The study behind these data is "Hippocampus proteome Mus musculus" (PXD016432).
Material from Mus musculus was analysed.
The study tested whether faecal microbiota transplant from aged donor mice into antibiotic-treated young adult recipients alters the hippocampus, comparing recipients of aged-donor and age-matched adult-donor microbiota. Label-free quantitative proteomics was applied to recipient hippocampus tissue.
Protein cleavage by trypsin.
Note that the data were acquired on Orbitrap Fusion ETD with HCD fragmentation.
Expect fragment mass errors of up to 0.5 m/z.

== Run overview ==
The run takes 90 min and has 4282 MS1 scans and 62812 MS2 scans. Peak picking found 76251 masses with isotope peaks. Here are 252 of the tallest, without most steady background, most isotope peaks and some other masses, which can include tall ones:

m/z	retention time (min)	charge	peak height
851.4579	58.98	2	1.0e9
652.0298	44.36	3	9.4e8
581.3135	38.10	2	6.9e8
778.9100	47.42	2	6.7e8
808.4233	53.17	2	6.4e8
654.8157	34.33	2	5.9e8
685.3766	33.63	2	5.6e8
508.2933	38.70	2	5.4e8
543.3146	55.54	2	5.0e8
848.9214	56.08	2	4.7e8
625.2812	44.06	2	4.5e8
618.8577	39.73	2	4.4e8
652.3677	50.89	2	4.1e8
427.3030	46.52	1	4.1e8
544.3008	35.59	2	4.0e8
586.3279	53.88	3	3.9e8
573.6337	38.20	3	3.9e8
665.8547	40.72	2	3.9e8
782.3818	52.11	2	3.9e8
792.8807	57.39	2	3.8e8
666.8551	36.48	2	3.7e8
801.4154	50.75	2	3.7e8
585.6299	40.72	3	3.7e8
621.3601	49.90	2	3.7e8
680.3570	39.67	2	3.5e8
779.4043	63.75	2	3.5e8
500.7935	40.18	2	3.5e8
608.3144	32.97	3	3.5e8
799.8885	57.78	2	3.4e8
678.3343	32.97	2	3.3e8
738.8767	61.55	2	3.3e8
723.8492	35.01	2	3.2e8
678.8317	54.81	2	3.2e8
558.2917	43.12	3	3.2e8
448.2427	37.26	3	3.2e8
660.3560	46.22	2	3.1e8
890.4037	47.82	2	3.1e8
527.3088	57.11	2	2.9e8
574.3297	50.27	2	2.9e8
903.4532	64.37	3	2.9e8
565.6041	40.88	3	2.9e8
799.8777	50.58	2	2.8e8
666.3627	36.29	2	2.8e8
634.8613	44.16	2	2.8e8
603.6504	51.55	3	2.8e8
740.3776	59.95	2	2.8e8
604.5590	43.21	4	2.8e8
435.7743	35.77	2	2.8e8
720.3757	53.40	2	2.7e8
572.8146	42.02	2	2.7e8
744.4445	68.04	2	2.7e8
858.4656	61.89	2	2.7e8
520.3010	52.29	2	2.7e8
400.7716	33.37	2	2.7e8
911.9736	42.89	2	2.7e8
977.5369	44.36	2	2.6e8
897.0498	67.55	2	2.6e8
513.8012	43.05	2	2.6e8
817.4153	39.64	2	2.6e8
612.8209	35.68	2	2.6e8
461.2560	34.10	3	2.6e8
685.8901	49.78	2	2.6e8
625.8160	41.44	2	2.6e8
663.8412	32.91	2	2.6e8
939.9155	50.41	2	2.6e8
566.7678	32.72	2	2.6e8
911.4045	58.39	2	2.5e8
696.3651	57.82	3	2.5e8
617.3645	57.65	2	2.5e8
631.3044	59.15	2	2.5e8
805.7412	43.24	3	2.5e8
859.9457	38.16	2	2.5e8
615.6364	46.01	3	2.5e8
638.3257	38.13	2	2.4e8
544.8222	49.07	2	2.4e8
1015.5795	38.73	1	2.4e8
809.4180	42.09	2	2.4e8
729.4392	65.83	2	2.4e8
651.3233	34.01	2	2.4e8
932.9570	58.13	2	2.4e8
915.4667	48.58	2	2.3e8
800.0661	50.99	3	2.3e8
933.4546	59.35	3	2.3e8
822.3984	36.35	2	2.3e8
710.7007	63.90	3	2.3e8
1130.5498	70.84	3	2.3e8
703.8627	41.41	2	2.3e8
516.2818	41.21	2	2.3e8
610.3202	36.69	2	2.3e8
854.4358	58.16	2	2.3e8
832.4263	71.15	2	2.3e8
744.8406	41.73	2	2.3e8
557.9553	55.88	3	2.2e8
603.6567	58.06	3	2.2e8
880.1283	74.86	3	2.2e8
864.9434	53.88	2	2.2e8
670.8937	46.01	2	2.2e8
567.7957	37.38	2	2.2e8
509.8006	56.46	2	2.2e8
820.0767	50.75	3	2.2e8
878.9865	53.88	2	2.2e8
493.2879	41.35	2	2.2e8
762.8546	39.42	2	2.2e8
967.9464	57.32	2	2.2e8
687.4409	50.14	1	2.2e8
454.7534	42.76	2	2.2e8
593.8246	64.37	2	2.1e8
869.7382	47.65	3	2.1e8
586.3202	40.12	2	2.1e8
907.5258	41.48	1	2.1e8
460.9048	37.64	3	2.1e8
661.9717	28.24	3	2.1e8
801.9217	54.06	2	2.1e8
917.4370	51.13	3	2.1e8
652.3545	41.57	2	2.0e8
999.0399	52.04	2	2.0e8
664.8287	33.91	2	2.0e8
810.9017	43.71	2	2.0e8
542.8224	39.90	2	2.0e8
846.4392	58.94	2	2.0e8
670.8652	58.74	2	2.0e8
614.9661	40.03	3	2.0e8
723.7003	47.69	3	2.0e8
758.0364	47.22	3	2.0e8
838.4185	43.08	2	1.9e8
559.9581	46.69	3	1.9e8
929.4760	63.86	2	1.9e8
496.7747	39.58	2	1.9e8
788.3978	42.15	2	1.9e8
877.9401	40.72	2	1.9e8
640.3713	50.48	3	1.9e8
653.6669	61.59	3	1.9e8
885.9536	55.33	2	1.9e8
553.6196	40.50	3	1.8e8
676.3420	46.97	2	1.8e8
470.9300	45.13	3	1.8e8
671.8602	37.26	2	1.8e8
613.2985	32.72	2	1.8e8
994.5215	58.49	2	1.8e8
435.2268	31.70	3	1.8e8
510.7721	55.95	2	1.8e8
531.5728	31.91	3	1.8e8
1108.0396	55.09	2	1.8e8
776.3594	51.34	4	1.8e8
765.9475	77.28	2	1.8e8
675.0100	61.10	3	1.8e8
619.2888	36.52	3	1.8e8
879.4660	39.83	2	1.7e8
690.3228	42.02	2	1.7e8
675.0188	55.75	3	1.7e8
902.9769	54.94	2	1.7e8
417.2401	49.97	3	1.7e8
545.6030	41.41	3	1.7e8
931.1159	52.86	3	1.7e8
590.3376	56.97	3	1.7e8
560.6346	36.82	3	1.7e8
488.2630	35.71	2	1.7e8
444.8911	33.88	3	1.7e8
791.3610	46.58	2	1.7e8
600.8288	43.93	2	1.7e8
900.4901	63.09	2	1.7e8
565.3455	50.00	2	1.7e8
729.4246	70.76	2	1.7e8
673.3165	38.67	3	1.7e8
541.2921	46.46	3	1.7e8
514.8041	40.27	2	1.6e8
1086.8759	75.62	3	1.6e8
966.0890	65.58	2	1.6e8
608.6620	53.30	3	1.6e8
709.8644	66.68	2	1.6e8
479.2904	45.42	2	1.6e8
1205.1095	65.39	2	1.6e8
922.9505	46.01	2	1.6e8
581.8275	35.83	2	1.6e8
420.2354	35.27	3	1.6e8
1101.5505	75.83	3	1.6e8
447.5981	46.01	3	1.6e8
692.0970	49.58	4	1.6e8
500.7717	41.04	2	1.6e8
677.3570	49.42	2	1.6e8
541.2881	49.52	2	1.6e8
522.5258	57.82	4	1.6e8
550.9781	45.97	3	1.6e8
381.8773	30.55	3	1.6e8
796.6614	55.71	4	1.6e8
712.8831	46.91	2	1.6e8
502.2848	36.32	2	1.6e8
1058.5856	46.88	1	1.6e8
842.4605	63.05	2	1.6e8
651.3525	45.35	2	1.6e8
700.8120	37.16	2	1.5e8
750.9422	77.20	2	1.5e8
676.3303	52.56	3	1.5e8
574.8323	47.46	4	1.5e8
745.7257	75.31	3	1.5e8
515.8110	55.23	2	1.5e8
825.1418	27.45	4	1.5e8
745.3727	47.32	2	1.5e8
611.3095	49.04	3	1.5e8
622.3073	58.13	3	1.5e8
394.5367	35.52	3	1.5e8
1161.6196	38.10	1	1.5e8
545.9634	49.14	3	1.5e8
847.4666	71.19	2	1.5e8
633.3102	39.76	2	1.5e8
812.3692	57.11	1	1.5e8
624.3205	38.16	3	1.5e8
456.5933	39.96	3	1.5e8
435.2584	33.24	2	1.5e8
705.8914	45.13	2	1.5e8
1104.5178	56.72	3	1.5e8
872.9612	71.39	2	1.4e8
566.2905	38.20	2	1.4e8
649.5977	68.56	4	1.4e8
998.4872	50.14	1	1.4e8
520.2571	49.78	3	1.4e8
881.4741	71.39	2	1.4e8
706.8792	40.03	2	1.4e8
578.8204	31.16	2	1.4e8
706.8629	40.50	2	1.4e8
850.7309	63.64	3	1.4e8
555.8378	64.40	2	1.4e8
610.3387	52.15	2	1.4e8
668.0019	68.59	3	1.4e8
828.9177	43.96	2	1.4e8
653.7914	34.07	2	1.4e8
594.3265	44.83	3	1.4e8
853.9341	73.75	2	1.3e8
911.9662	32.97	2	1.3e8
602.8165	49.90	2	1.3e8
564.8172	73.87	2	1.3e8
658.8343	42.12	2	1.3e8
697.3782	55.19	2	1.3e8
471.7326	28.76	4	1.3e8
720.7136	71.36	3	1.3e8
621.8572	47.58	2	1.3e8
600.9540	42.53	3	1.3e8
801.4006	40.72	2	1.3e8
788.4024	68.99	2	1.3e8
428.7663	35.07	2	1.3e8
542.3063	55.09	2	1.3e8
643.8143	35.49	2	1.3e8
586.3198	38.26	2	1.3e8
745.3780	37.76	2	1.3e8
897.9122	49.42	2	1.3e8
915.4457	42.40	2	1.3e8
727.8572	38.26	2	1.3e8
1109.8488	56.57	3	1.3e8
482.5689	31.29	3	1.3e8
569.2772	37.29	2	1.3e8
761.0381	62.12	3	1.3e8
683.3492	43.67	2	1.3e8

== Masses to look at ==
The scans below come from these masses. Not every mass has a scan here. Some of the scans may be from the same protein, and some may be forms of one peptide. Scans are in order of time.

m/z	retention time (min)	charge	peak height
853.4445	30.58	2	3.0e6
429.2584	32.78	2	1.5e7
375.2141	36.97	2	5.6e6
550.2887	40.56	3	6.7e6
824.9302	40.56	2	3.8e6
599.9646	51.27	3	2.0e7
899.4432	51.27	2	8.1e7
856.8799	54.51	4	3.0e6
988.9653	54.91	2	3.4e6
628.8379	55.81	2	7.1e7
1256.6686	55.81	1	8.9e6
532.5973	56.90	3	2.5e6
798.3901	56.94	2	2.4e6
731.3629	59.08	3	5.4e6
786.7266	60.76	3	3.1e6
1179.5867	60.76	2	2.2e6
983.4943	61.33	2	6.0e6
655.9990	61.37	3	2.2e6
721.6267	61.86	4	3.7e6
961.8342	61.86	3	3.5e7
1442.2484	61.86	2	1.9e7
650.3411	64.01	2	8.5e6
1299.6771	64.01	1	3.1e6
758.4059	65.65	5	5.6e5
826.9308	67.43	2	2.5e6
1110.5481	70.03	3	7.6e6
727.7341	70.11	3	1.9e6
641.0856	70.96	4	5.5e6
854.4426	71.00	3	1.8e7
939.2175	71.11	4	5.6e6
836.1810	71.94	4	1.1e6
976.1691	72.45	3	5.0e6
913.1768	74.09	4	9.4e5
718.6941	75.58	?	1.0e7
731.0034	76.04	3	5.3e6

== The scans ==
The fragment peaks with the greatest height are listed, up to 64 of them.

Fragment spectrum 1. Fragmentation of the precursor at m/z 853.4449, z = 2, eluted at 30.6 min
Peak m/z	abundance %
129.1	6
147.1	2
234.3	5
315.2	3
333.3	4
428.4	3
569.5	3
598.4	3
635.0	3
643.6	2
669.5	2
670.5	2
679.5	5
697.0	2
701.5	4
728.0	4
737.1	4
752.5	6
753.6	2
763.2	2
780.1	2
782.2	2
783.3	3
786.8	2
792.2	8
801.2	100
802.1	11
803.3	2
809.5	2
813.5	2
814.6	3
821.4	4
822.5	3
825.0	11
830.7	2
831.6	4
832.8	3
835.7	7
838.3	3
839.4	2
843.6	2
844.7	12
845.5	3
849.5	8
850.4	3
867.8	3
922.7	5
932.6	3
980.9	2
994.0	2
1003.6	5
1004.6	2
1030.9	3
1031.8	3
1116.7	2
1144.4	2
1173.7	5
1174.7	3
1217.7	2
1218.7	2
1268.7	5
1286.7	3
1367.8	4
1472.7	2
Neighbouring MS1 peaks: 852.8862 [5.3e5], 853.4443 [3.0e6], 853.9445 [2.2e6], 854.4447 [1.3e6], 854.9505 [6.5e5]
Peak annotations: 147.1 y1 | 234.3 y2 | 333.3 y3 | 679.5 y7 | 849.5 y9 | 315.2 b3 | 428.4 b4 | 598.4 b6 | 669.5 b7 | 1472.7 b15 | 129.1 y1-H2O | 831.6 y9-H2O | 844.7 precursor-H2O++ | 850.4 y9 M+1
Likeliest peptide: KADIGIAM[Carbamidomethyl]GISGSDVSK
P(correct): 75%

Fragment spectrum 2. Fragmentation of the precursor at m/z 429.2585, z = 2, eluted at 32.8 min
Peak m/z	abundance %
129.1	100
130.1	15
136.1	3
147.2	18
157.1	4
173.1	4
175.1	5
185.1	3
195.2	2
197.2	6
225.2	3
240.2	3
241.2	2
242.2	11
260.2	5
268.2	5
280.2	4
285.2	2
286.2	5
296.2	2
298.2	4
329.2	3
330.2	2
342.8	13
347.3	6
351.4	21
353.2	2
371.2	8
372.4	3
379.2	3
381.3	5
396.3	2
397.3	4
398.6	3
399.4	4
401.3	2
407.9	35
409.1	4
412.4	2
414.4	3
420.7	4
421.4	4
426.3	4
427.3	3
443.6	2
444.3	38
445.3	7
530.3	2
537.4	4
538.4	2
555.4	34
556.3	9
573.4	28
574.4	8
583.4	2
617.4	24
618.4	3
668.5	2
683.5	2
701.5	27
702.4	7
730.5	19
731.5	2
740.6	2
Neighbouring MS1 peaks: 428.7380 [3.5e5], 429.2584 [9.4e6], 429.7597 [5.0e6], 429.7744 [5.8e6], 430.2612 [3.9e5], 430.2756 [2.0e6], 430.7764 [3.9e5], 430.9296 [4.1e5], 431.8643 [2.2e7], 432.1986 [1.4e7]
Peak annotations: 147.2 y1 | 260.2 y2 | 347.3 y3 | 444.3 y4 | 573.4 y5 | 701.5 y6 | 351.4 y6++ | 157.1 b1 | 285.2 b2 | 414.4 b3 | 242.2 y2-H2O | 329.2 y3-H2O | 426.3 y4-H2O | 268.2 b2-NH3 | 396.3 b3-H2O | 397.3 b3-NH3 | 129.1 a1 | 445.3 y4 M+1 | 574.4 y5 M+1 | 702.4 y6 M+1
Likeliest peptide: [Carbamyl]-LKEPSIK
P(correct): 60%
Runners-up: [Carbamyl]-LKEPSLK 25%
I/L variants: identical fragment masses.

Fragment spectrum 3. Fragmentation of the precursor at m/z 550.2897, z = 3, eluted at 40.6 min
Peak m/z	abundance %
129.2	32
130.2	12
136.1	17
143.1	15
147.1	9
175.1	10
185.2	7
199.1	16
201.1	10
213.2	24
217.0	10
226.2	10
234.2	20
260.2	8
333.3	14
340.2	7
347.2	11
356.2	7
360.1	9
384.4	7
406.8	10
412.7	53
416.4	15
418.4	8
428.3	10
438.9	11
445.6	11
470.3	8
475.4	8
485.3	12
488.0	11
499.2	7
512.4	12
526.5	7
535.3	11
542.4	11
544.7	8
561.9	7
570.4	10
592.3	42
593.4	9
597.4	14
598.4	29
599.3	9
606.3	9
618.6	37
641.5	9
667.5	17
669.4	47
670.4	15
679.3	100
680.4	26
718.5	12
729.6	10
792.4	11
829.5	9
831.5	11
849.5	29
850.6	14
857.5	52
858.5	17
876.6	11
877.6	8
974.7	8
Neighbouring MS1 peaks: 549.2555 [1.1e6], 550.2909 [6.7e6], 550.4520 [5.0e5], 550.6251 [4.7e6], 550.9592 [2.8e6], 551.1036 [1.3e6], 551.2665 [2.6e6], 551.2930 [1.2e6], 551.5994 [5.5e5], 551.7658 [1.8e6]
Peak annotations: 147.1 y1 | 234.2 y2 | 333.3 y3 | 535.3 y5 | 592.3 y6 | 679.3 y7 | 340.2 y7++ | 792.4 y8 | 849.5 y9 | 526.5 y11++ | 428.3 b4 | 485.3 b5 | 598.4 b6 | 669.4 b7 | 857.5 b9 | 129.2 y1-H2O | 570.4 a6 | 641.5 a7 | 593.4 y6 M+1 | 599.3 b6 M+1 | 670.4 b7 M+1 | 680.4 y7 M+1 | 850.6 y9 M+1 | 858.5 b9 M+1
Likeliest peptide: KADIGIAMGISGSDVSK
P(correct): 99%

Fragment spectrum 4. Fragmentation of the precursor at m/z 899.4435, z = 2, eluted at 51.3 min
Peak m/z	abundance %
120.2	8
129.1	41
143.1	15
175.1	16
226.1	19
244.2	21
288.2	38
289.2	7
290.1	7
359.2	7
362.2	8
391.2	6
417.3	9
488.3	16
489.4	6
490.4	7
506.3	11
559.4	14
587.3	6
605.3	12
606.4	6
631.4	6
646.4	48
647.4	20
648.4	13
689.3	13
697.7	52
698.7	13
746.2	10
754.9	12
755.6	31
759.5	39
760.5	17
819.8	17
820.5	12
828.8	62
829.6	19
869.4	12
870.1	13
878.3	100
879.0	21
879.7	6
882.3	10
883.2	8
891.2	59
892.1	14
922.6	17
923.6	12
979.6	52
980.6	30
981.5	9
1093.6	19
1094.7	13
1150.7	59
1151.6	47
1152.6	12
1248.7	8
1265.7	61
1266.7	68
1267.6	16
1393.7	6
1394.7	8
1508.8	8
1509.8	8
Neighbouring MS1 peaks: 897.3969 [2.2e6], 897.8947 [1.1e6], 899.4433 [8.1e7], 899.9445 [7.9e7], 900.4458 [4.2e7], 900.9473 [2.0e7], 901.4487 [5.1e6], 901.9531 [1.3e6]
Peak annotations: 175.1 y1 | 288.2 y2 | 417.3 y3 | 488.3 y4 | 559.4 y5 | 646.4 y6 | 759.5 y7 | 922.6 y8 | 979.6 y9 | 490.4 y9++ | 1093.6 y10 | 1150.7 y11 | 1265.7 y12 | 1393.7 y13 | 697.7 y13++ | 1508.8 y14 | 754.9 y14++ | 828.8 y15++ | 143.1 b1 | 290.1 b2 | 648.4 b5 | 1152.6 b10 | 1248.7 y12-NH3 | 631.4 b5-NH3 | 120.2 F immonium | 489.4 y4 M+1 | 647.4 y6 M+1 | 760.5 y7 M+1 | 923.6 y8 M+1 | 980.6 y9 M+1 | 1094.7 y10 M+1 | 1151.6 y11 M+1 | 1509.8 y14 M+1
Likeliest peptide: [Carbamyl]-VFDKDGNGYISAAELR
P(correct): 90%

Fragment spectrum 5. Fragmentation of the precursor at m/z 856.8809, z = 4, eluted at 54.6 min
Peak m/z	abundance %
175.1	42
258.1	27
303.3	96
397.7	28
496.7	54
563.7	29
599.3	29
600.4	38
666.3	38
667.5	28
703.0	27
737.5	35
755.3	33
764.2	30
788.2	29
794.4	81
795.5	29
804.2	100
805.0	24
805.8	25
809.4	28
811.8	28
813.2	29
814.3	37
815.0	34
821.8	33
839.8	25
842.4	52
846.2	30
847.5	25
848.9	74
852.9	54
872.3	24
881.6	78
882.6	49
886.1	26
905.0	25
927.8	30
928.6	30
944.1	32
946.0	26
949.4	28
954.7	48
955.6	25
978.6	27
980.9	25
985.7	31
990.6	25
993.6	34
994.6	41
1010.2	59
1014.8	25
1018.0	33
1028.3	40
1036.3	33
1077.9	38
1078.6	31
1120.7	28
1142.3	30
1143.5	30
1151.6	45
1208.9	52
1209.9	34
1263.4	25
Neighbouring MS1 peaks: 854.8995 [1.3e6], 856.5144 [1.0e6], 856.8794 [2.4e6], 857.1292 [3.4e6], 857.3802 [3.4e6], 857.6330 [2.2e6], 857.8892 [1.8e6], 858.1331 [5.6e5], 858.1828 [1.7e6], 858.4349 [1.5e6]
Peak annotations: 303.3 y2 | 666.3 y5 | 737.5 y6 | 794.4 y7 | 397.7 y7++ | 881.6 y8 | 821.8 y15++ | 886.1 y16++ | 954.7 y17++ | 755.3 y20+++ | 1263.4 y22++ | 842.4 y22+++ | 703.0 b11++ | 927.8 b15++ | 985.7 b16++ | 1036.3 b17++ | 1208.9 b20++ | 848.9 b21+++ | 258.1 b2-H2O | 1142.3 b19-H2O++ | 175.1 y1 or b1 | 795.5 y7 M+1 | 882.6 y8 M+1
Likeliest peptide: [Carbamyl]-MTVAHMWFDNQIHEADTTEDQSGATFDKR
P(correct): 60%

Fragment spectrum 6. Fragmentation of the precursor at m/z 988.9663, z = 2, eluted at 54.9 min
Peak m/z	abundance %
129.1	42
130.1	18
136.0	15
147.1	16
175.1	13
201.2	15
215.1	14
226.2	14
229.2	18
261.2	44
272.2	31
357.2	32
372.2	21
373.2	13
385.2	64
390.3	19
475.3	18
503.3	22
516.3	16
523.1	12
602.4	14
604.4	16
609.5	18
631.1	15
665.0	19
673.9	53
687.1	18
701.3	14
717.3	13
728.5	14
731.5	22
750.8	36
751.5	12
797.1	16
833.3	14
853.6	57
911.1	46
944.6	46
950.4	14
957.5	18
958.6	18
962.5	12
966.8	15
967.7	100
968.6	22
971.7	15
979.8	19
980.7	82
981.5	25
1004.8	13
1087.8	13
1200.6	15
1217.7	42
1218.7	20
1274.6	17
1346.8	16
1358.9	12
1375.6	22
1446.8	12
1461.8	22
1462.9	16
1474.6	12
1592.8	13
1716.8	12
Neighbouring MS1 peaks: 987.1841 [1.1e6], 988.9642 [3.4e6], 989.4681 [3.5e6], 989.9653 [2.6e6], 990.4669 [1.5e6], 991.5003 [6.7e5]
Peak annotations: 147.1 y1 | 261.2 y2 | 390.3 y3 | 503.3 y4 | 602.4 y5 | 944.6 y8 | 1217.7 y11 | 609.5 y11++ | 1346.8 y12 | 673.9 y12++ | 1461.8 y13 | 731.5 y13++ | 1592.8 y14 | 797.1 y14++ | 853.6 y15++ | 911.1 y16++ | 272.2 b2 | 385.2 b3 | 516.3 b4 | 1375.6 b12 | 1474.6 b13 | 1716.8 b15 | 372.2 y3-H2O | 1200.6 y11-NH3 | 665.0 y12-H2O++ | 129.1 a1 | 357.2 a3 | 979.8 precursor-H2O++ | 1218.7 y11 M+1 | 1462.9 y13 M+1
Likeliest peptide: [Carbamyl]-LDLMDEGTDARDVLENK
P(correct): 85%

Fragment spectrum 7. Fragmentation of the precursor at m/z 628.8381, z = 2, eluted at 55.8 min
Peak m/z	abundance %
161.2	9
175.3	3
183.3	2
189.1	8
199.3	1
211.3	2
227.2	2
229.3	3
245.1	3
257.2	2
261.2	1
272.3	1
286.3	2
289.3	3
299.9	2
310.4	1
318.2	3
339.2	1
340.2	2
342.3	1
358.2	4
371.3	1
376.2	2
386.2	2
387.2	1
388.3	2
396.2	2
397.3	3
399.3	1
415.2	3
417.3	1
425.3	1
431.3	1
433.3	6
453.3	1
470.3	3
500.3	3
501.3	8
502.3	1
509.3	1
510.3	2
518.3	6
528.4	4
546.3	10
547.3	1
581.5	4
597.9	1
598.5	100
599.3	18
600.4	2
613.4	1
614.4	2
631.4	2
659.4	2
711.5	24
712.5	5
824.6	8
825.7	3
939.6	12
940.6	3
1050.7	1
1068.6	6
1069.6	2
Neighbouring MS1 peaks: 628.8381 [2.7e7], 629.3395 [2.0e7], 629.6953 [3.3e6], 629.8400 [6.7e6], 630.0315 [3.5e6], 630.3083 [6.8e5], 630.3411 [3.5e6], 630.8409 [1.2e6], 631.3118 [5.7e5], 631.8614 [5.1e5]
Peak annotations: 175.3 y1 | 289.3 y2 | 501.3 y4 | 598.5 y5 | 299.9 y5++ | 711.5 y6 | 824.6 y7 | 939.6 y8 | 470.3 y8++ | 1068.6 y9 | 189.1 b2 | 318.2 b3 | 433.3 b4 | 546.3 b5 | 659.4 b6 | 581.5 y5-NH3 | 415.2 b4-H2O | 528.4 b5-H2O | 161.2 a2 | 518.3 a5 | 502.3 y4 M+1 | 547.3 b5 M+1 | 599.3 y5 M+1 | 712.5 y6 M+1 | 825.7 y7 M+1 | 1069.6 y9 M+1
Likeliest peptide: GMEDLIPLVNR
P(correct): 99%

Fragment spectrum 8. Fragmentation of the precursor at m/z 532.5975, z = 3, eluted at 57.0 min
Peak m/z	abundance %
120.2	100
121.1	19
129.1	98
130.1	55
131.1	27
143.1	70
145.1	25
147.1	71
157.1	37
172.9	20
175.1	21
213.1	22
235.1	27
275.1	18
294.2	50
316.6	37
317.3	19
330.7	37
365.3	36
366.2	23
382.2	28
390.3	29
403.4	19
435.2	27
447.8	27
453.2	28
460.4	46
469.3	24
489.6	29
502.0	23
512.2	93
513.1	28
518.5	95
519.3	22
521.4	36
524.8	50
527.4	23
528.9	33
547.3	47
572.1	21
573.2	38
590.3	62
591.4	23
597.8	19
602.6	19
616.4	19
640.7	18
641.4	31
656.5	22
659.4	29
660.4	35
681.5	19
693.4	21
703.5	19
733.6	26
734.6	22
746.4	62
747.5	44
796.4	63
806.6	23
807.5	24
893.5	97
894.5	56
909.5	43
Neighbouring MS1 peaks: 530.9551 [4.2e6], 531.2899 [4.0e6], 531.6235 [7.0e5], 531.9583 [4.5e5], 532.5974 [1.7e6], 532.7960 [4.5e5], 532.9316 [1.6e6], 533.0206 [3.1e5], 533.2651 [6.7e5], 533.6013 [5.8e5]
Peak annotations: 147.1 y1 | 294.2 y2 | 365.3 y3 | 512.2 y4 | 659.4 y5 | 746.4 y6 | 893.5 y7 | 382.2 y9+++ | 733.6 y12++ | 489.6 y12+++ | 453.2 b4 | 590.3 b5 | 703.5 b6 | 469.3 b8++ | 616.4 b10++ | 435.2 b4-H2O or b11+++ | 120.2 F immonium | 513.1 y4 M+1 | 591.4 b5 M+1 | 894.5 y7 M+1
Likeliest peptide: [Carbamyl]-SGQHHIFSFFAFK
P(correct): 85%

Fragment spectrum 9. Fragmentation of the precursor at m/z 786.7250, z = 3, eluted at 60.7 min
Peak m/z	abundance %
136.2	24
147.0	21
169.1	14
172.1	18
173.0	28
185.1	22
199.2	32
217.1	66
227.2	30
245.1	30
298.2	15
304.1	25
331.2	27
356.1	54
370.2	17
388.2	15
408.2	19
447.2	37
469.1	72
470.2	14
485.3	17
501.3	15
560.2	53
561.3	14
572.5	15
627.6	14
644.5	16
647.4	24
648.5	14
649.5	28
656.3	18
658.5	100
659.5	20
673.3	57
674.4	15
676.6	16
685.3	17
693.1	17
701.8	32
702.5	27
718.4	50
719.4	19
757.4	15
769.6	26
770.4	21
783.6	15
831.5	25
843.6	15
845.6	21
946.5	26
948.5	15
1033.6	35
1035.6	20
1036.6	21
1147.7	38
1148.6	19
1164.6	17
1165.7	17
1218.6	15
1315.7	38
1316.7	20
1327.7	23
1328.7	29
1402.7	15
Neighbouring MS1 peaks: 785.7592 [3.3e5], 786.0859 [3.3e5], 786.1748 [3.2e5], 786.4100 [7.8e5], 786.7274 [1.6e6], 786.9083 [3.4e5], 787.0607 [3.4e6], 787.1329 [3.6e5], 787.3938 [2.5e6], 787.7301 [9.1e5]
Peak annotations: 147.0 y1 | 331.2 y3 | 647.4 y6 | 718.4 y7 | 831.5 y8 | 946.5 y9 | 1033.6 y10 | 1147.7 y11 | 1218.6 y12 | 1315.7 y13 | 658.5 y13++ | 1402.7 y14 | 701.8 y14++ | 843.6 y17++ | 1036.6 y20++ | 173.0 b1 | 447.2 b3 | 560.2 b4 | 673.3 b5 | 649.5 y13-H2O++ | 656.3 b5-NH3 | 561.3 b4 M+1 | 674.4 b5 M+1 | 719.4 y7 M+1 | 1148.6 y11 M+1 | 1316.7 y13 M+1
Likeliest peptide: [Carbamyl]-ENC[Carbamidomethyl]LILAVSPANSDLANSDALK
P(correct): 90%

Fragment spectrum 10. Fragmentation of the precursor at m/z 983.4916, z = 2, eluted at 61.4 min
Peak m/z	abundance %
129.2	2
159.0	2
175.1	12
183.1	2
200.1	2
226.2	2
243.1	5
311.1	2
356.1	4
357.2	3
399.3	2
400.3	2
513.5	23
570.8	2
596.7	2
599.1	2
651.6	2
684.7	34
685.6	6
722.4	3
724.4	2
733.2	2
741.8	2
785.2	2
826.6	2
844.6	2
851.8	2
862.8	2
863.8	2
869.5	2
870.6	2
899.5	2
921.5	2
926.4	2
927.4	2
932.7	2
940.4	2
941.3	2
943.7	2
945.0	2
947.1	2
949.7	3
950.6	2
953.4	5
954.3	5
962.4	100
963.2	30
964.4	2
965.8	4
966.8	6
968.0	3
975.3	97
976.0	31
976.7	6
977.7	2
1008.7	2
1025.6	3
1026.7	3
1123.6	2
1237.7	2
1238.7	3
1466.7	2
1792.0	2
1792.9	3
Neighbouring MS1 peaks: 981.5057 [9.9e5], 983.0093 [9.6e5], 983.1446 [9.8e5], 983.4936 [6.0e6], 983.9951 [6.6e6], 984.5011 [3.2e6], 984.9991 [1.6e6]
Peak annotations: 175.1 y1 | 722.4 y6 | 869.5 y7 | 1025.6 y8 | 513.5 y8++ | 684.7 y11++ | 926.4 y15++ | 243.1 b2 | 1237.7 y10-NH3 | 975.3 precursor-NH3++
Likeliest peptide: [Carbamyl]-AQLQDLNDRFASFIER
P(correct): 85%

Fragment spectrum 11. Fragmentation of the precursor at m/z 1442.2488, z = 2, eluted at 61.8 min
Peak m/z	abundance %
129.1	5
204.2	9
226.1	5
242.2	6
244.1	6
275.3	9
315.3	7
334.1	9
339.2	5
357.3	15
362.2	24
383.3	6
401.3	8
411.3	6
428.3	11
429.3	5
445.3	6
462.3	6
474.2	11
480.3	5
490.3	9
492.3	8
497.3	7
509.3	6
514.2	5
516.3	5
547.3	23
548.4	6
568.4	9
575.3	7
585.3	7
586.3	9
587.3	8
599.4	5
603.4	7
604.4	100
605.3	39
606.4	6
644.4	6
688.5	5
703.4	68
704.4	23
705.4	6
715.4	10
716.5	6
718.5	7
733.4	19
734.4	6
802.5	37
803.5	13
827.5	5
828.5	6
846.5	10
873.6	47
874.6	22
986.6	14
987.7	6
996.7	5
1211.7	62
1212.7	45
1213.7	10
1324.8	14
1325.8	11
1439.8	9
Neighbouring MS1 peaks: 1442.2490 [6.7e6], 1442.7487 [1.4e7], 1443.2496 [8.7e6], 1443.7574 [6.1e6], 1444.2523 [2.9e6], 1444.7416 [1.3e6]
Peak annotations: 204.2 y2 | 275.3 y3 | 362.2 y4 | 490.3 y5 | 547.3 y6 | 604.4 y7 | 703.4 y8 | 802.5 y9 | 873.6 y10 | 986.6 y11 | 1211.7 y13 | 1324.8 y14 | 1439.8 y15 | 242.2 b2 | 357.3 b3 | 428.3 b4 | 575.3 b5 | 733.4 b7 | 846.5 b8 | 129.1 y1-H2O | 586.3 y7-H2O | 339.2 b3-H2O | 411.3 b4-NH3 | 644.4 b6-H2O | 715.4 b7-H2O | 828.5 b8-H2O | 548.4 y6 M+1 | 605.3 y7 M+1 | 704.4 y8 M+1 | 734.4 b7 M+1 | 803.5 y9 M+1 | 874.6 y10 M+1 | 987.7 y11 M+1 | 1212.7 y13 M+1 | 1325.8 y14 M+1
Likeliest peptide: LQDAFSAIGQNADLDLPQIAVVGGQSAGK
P(correct): 99%

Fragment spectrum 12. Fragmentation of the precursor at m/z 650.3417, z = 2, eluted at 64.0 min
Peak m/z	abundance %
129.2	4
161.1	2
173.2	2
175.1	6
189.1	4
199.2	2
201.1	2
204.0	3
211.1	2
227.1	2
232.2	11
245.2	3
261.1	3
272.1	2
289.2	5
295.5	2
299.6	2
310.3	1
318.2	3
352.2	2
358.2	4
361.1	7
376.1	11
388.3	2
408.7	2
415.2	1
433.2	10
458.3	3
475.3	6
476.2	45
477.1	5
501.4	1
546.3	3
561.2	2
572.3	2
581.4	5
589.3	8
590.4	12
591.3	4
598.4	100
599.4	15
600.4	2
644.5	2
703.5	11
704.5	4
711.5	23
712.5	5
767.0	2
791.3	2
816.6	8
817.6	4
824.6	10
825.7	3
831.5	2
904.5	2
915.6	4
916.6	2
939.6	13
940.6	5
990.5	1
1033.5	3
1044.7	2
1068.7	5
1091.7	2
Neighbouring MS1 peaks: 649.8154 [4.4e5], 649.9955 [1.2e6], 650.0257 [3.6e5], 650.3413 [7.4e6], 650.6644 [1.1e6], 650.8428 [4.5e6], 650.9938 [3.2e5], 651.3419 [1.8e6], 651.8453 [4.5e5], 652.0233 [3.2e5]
Relative to scan 7, this peptide measures about 43.01 Da heavier. Shared peaks include that scan's y1, y2, y4, y5, y6, y7, y8 and y9. Shifted by that mass: scan 7's b2 to 232.2, b3 to 361.1, b4 to 476.2, b5 to 589.3.
Peak annotations: 175.1 y1 | 289.2 y2 | 388.3 y3 | 501.4 y4 | 598.4 y5 | 711.5 y6 | 824.6 y7 | 939.6 y8 | 1068.7 y9 | 232.2 b2 | 361.1 b3 | 476.2 b4 | 589.3 b5 | 272.1 y2-NH3 | 581.4 y5-NH3 | 458.3 b4-H2O | 204.0 a2 | 477.1 b4 M+1 | 599.4 y5 M+1 | 712.5 y6 M+1 | 825.7 y7 M+1 | 940.6 y8 M+1
Likeliest peptide: [Carbamyl]-GMEDLIPLVNR
P(correct): 90%

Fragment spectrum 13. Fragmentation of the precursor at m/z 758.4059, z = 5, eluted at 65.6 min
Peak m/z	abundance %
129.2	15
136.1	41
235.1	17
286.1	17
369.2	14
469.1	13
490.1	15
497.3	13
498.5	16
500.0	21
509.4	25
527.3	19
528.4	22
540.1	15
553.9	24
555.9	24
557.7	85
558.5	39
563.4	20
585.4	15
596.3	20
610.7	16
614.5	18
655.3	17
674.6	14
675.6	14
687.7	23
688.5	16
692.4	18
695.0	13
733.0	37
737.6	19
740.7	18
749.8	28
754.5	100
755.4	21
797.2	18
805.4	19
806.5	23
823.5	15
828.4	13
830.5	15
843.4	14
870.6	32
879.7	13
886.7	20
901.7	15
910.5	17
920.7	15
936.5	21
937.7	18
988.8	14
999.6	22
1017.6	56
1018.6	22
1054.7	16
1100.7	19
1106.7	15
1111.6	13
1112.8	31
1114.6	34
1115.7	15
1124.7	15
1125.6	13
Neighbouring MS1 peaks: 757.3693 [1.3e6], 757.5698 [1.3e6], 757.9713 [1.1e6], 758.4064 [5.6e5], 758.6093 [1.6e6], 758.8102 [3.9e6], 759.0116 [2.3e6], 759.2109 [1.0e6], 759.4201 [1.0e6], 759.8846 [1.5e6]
Peak annotations: 563.4 y4 | 692.4 y5 | 805.4 y6 | 920.7 y7 | 1017.6 y8 | 509.4 y8++ | 1114.6 y9 | 557.7 y9++ | 1112.8 y20++ | 910.5 b8 | 1124.7 b10 | 999.6 y8-H2O | 1106.7 b10-H2O | 136.1 Y immonium | 1018.6 y8 M+1 | 1115.7 y9 M+1
Likeliest peptide: VYSPHVLNLTLVDLPGMTKVPVGDQPPDIEFQIR
P(correct): 90%

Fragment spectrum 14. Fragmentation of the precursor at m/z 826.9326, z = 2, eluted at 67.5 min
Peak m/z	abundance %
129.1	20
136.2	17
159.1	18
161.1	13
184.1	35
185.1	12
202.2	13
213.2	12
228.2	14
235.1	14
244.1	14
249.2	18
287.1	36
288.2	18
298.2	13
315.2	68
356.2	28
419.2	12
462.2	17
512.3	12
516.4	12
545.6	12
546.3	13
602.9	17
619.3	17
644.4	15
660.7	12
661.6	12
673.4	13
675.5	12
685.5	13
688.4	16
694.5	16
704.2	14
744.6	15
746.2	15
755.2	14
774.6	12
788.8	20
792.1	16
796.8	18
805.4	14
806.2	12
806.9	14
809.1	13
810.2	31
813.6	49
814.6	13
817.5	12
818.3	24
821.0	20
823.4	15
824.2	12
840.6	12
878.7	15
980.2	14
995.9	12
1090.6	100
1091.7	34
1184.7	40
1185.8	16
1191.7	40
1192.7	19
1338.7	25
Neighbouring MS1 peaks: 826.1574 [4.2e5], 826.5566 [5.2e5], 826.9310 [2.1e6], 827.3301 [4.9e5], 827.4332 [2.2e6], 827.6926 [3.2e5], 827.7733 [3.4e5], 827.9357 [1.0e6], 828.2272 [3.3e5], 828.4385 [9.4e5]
Peak annotations: 694.5 y6 | 878.7 y8 | 1090.6 y10 | 1191.7 y11 | 1338.7 y12 | 202.2 b2 | 315.2 b3 | 462.2 b4 | 129.1 y1-H2O | 228.2 y2-H2O | 184.1 b2-H2O | 287.1 a3 | 1091.7 y10 M+1 | 1192.7 y11 M+1
Likeliest peptide: [Carbamyl]-TGLFTPDLAFEATVK
P(correct): 85%

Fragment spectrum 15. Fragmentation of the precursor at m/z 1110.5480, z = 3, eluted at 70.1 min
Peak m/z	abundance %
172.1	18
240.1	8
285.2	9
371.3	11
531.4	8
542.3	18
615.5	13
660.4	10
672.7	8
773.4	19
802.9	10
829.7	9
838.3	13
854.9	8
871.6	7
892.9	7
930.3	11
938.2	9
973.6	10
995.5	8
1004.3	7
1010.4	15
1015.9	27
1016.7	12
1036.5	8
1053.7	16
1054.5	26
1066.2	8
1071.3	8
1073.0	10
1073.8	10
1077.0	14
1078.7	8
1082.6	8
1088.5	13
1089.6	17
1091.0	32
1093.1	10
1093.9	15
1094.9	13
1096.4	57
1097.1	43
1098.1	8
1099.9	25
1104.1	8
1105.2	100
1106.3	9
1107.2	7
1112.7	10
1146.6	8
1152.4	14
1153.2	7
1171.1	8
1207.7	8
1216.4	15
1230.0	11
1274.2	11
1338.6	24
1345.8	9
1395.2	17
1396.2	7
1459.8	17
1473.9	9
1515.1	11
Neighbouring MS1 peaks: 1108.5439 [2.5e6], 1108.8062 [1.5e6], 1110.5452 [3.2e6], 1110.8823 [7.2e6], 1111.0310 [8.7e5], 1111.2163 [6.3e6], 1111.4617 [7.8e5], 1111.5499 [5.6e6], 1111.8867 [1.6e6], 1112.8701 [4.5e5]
Peak annotations: 531.4 y4 | 660.4 y5 | 773.4 y6 | 1230.0 y10 | 615.5 y10++ | 838.3 y14++ | 938.2 y16++ | 995.5 y17++ | 1088.5 y19++ | 1152.4 y20++ | 1216.4 y21++ | 1338.6 y23++ | 1395.2 y24++ | 930.3 y24+++ | 1053.7 y27+++ | 172.1 b1 | 285.2 b2 | 542.3 b4 | 854.9 b15-H2O++
Likeliest peptide: [Carbamyl]-QLQELEDKQNADISAMQDTINKLENELR
P(correct): 90%

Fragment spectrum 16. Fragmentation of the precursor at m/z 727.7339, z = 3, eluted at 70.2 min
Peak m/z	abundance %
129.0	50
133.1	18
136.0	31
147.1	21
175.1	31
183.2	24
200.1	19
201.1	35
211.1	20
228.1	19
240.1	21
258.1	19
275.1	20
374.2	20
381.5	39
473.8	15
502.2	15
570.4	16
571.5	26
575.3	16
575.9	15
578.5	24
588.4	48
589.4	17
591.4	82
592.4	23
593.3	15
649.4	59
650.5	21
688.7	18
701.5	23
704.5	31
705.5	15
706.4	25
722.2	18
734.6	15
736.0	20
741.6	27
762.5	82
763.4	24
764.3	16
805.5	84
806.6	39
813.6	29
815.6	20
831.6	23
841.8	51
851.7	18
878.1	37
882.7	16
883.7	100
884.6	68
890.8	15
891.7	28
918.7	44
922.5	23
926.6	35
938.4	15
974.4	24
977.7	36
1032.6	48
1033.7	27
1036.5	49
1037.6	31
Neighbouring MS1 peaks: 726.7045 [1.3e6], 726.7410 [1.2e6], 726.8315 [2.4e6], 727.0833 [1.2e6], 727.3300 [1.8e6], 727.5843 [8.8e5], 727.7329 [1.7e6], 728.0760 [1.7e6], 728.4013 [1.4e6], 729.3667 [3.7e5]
Peak annotations: 147.1 y1 | 591.4 y5 | 704.5 y6 | 805.5 y7 | 918.7 y8 | 1032.6 y9 | 578.5 b5 | 649.4 b6 | 762.5 b7 | 922.5 b8 | 1036.5 b9 | 575.3 b10++ | 200.1 y2-H2O | 136.0 Y immonium | 592.4 y5 M+1 | 650.5 b6 M+1 | 705.5 y6 M+1 | 763.4 b7 M+1 | 806.6 y7 M+1 | 1033.7 y9 M+1 | 1037.6 b9 M+1
Likeliest peptide: [Carbamyl]-GLVHQAIC[Carbamidomethyl]NLNITLPIYAK
P(correct): 35%

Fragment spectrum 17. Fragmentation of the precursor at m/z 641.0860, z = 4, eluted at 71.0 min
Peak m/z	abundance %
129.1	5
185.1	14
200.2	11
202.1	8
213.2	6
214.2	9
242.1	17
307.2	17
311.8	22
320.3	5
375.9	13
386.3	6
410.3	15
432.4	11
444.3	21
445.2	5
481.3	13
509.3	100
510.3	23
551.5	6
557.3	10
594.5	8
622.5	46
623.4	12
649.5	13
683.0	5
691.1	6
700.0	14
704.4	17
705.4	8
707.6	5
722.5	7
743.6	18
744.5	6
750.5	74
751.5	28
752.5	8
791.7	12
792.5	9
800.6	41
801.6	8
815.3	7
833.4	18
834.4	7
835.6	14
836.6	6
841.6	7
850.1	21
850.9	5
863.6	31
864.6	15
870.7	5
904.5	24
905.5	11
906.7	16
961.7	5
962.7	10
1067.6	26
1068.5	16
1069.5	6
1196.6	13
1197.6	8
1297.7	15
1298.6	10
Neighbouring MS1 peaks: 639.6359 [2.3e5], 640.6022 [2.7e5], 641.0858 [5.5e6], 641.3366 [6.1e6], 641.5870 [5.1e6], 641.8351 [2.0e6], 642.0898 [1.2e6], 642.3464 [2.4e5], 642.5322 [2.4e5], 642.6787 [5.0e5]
Peak annotations: 307.2 y2 | 444.3 y3 | 557.3 y4 | 704.4 y5 | 833.4 y6 | 904.5 y7 | 1067.6 y8 | 1196.6 y9 | 1297.7 y10 | 649.5 y10++ | 700.0 y11++ | 743.6 y12++ | 800.6 y13++ | 850.1 y14++ | 906.7 y15++ | 200.2 b1 | 410.3 b3 | 509.3 b4 | 622.5 b5 | 311.8 b5++ | 750.5 b6 | 375.9 b6++ | 863.6 b7 | 432.4 b7++ | 962.7 b8 | 129.1 y1-H2O | 691.1 y11-H2O++ | 961.7 y16-H2O++ | 481.3 a4 | 594.5 a5 | 722.5 a6 | 835.6 a7 | 445.2 y3 M+1 | 510.3 b4 M+1 | 623.4 b5 M+1 | 705.4 y5 M+1 | 751.5 b6 M+1 | 834.4 y6 M+1 | 864.6 b7 M+1 | 905.5 y7 M+1 | 1068.5 y8 M+1 | 1197.6 y9 M+1 | 1298.6 y10 M+1
Likeliest peptide: [Carbamyl]-RPLVLQLVNSTTEYAEFLHC[Carbamidomethyl]K
P(correct): 85%

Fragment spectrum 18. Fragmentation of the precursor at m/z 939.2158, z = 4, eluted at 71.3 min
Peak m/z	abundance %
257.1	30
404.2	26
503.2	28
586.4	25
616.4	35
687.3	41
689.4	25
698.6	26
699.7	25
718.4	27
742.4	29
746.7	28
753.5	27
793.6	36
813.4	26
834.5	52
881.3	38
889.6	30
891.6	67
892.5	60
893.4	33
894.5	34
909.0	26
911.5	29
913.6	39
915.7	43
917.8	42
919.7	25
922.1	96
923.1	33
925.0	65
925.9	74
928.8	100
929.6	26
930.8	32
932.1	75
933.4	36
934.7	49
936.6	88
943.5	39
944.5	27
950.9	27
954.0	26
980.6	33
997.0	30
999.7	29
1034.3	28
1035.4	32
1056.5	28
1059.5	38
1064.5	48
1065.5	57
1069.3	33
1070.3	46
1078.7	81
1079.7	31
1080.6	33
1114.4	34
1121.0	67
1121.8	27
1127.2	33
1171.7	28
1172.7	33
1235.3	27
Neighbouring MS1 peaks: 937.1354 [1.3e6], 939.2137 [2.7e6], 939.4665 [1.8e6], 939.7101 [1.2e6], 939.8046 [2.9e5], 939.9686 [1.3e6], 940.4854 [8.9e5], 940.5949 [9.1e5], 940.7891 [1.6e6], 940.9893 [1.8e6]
Peak annotations: 616.4 y5 | 687.3 y6 | 834.5 y7 | 891.6 y8 | 503.2 y9++ | 997.0 y17++ | 1078.7 y18++ | 1114.4 y19++ | 586.4 b5 | 943.5 b8 | 1171.7 b10 | 881.3 b15++ | 813.4 b7-NH3 | 698.6 y12++ or b12-H2O++ | 1235.3 y21++ or b21-H2O++ | 934.7 precursor-H2O++++ | 944.5 b8 M+1
Likeliest peptide: TKEQVMLLIDIELAYMNTNHEDFIGFANAQQR picked at isotope +1
P(correct): 35%
Runners-up: TKEQVMLLIDIELAYMNTN[Deamidated]HEDFIGFANAQQR 25%; TKEQVMLLIDIELAYMN[Deamidated]TNHEDFIGFANAQQR 20%

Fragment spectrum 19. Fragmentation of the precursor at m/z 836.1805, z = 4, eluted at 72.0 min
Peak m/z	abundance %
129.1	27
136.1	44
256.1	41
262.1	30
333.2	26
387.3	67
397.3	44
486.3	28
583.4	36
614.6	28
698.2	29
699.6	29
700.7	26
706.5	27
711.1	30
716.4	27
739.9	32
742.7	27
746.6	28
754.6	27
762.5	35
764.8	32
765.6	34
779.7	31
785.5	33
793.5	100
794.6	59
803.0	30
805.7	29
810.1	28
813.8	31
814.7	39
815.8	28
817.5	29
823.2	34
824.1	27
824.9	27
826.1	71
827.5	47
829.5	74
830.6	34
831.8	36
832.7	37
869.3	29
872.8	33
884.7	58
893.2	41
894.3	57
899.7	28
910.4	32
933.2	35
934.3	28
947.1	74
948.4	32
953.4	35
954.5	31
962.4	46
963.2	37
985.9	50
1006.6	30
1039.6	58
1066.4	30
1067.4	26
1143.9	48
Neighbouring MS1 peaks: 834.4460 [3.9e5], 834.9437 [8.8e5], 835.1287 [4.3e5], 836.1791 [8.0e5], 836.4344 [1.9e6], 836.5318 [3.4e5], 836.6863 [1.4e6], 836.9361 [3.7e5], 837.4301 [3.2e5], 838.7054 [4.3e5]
Peak annotations: 333.2 y3 | 583.4 y5 | 793.5 y7 | 894.3 y8 | 893.2 y17++ | 754.6 y21+++ | 872.8 y24+++ | 910.4 y25+++ | 387.3 b3 | 486.3 b4 | 711.1 b12++ | 779.7 b13++ | 614.6 b16+++ or b5 | 831.8 precursor-H2O++++ | 136.1 Y immonium | 794.6 y7 M+1
Likeliest peptide: [Carbamyl]-TEIVQLLLQHMAHPDAATTNGYTPLHISAR
P(correct): 85%

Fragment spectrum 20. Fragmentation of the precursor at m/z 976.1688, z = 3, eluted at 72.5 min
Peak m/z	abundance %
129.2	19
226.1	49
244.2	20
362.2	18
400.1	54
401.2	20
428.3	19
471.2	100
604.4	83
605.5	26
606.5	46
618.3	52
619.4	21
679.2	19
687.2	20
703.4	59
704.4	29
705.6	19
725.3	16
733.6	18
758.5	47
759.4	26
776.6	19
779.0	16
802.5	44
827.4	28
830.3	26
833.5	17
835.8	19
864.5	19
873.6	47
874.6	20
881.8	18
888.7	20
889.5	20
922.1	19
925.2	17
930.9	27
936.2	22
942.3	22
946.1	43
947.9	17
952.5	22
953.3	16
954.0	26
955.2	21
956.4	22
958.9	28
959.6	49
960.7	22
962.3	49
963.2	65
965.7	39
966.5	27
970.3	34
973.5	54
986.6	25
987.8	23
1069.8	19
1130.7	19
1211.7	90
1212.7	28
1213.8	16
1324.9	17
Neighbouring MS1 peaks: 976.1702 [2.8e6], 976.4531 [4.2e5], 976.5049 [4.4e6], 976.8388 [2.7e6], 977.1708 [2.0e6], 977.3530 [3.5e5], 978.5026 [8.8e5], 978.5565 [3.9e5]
Relative to scan 11, this peptide measures about 43.00 Da heavier. The peaks in common include scan 11's y4, y7, y8, y9, y10, y11, y13 and y14. Moved by the same mass: that scan's b3 to 400.1, b4 to 471.2, b5 to 618.3, b7 to 776.6.
Peak annotations: 362.2 y4 | 604.4 y7 | 703.4 y8 | 802.5 y9 | 873.6 y10 | 986.6 y11 | 1211.7 y13 | 606.5 y13++ | 1324.9 y14 | 400.1 b3 | 471.2 b4 | 618.3 b5 | 776.6 b7 | 129.2 a1 or y1-H2O | 970.3 precursor-H2O+++ | 401.2 b3 M+1 | 605.5 y7 M+1 | 619.4 b5 M+1 | 704.4 y8 M+1 | 874.6 y10 M+1 | 1212.7 y13 M+1
Likeliest peptide: [Carbamyl]-LQDAFSAIGQNADLDLPQIAVVGGQSAGK
P(correct): 90%

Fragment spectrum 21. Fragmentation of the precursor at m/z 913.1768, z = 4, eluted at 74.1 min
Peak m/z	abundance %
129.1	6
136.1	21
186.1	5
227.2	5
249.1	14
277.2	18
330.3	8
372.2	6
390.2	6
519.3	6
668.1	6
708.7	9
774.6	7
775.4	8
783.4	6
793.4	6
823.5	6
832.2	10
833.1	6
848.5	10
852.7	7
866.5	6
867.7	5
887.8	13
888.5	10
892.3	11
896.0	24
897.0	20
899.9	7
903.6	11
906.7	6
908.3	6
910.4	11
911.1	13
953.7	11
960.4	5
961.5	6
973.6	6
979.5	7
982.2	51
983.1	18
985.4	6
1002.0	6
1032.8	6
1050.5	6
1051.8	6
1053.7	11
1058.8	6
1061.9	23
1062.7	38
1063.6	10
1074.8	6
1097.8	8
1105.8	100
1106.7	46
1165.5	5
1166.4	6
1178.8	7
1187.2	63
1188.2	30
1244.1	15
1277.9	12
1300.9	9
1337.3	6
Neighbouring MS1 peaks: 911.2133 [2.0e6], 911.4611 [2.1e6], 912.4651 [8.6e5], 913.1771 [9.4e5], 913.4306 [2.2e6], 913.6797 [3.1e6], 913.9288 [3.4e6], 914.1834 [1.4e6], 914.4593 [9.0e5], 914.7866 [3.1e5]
Peak annotations: 832.2 y14++ | 896.0 y15++ | 953.7 y16++ | 982.2 y17++ | 1061.9 y18++ | 708.7 y18+++ | 1105.8 y19++ | 1187.2 y20++ | 1300.9 y22++ | 277.2 b2 | 390.2 b3 | 866.5 b7 | 979.5 b8 | 1050.5 b9 | 1277.9 b11 | 372.2 b3-H2O | 519.3 b4-H2O | 848.5 b7-H2O | 961.5 b8-H2O | 985.4 b17-H2O++ | 249.1 a2 | 136.1 Y immonium
Likeliest peptide: EFIFSELLANLYSC[Carbamidomethyl]GDQNTLMEESAEQAQRR
P(correct): 99%

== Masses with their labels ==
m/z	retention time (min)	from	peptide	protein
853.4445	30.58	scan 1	KADIGIAM[Carbamidomethyl]GISGSDVSK (uncertain)	Atp1a2, if the peptide is right
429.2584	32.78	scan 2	[Carbamyl]-LKEPSIK (I or L uncertain)	a variant or close relative of Dnm1
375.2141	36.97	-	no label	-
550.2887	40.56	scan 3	KADIGIAMGISGSDVSK	Atp1a2
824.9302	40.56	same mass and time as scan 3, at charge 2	KADIGIAMGISGSDVSK	Atp1a2
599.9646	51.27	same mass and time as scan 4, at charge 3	[Carbamyl]-VFDKDGNGYISAAELR	Calm1
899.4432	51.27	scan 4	[Carbamyl]-VFDKDGNGYISAAELR	Calm1
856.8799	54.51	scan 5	[Carbamyl]-MTVAHMWFDNQIHEADTTEDQSGATFDKR (uncertain)	Atp1a2, if the peptide is right
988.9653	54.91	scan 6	[Carbamyl]-LDLMDEGTDARDVLENK	Dnm1 (or a close relative)
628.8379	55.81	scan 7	GMEDLIPLVNR	Dnm1
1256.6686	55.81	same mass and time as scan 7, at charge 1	GMEDLIPLVNR	Dnm1
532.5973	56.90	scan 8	[Carbamyl]-SGQHHIFSFFAFK	Ank2
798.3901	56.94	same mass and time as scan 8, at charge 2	[Carbamyl]-SGQHHIFSFFAFK	Ank2
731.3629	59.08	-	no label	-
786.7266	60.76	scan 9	[Carbamyl]-ENC[Carbamidomethyl]LILAVSPANSDLANSDALK	Dnm1
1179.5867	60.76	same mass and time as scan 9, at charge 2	[Carbamyl]-ENC[Carbamidomethyl]LILAVSPANSDLANSDALK	Dnm1
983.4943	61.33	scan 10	[Carbamyl]-AQLQDLNDRFASFIER	Nefl
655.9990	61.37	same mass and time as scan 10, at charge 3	[Carbamyl]-AQLQDLNDRFASFIER	Nefl
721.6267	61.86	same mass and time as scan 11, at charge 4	LQDAFSAIGQNADLDLPQIAVVGGQSAGK	Dnm1
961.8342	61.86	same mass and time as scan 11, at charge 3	LQDAFSAIGQNADLDLPQIAVVGGQSAGK	Dnm1
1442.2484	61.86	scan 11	LQDAFSAIGQNADLDLPQIAVVGGQSAGK	Dnm1
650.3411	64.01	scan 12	[Carbamyl]-GMEDLIPLVNR	Dnm1
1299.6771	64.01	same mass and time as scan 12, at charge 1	[Carbamyl]-GMEDLIPLVNR	Dnm1
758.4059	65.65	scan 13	VYSPHVLNLTLVDLPGMTKVPVGDQPPDIEFQIR	Dnm1
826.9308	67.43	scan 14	[Carbamyl]-TGLFTPDLAFEATVK	a variant or close relative of Dnm1
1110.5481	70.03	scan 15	[Carbamyl]-QLQELEDKQNADISAMQDTINKLENELR	Nefl
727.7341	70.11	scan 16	[Carbamyl]-GLVHQAIC[Carbamidomethyl]NLNITLPIYAK (only a guess)	Ank2, if the peptide is right
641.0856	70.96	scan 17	[Carbamyl]-RPLVLQLVNSTTEYAEFLHC[Carbamidomethyl]K	Dnm1
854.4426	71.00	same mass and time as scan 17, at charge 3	[Carbamyl]-RPLVLQLVNSTTEYAEFLHC[Carbamidomethyl]K	Dnm1
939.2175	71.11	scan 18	TKEQVMLLIDIELAYMNTNHEDFIGFANAQQR picked at isotope +1 (only a guess)	Dnm1, if the peptide is right
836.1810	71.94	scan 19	[Carbamyl]-TEIVQLLLQHMAHPDAATTNGYTPLHISAR	Ank2
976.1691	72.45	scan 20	[Carbamyl]-LQDAFSAIGQNADLDLPQIAVVGGQSAGK	Dnm1
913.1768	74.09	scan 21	EFIFSELLANLYSC[Carbamidomethyl]GDQNTLMEESAEQAQRR	Dnm1
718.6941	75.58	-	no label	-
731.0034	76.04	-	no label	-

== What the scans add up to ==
- Scans 2, 6, 7, 9, 11, 12, 13, 14, 17, 20 and 21: 9 peptides of Dynamin-1 (Dnm1, P39053) or of its close relatives. Scan 18 may belong here too.
- Scans 8 and 19: 2 peptides of Ankyrin-2 (Ank2, Q8C8R3). These scans cover residues 510-539 and 1362-1374 of its 3898 residues. Scan 16 may belong here too.
- Scans 10 and 15: 2 peptides of Neurofilament light polypeptide (Nefl, P08551). These scans cover residues 92-107 and 333-360 of its 543 residues.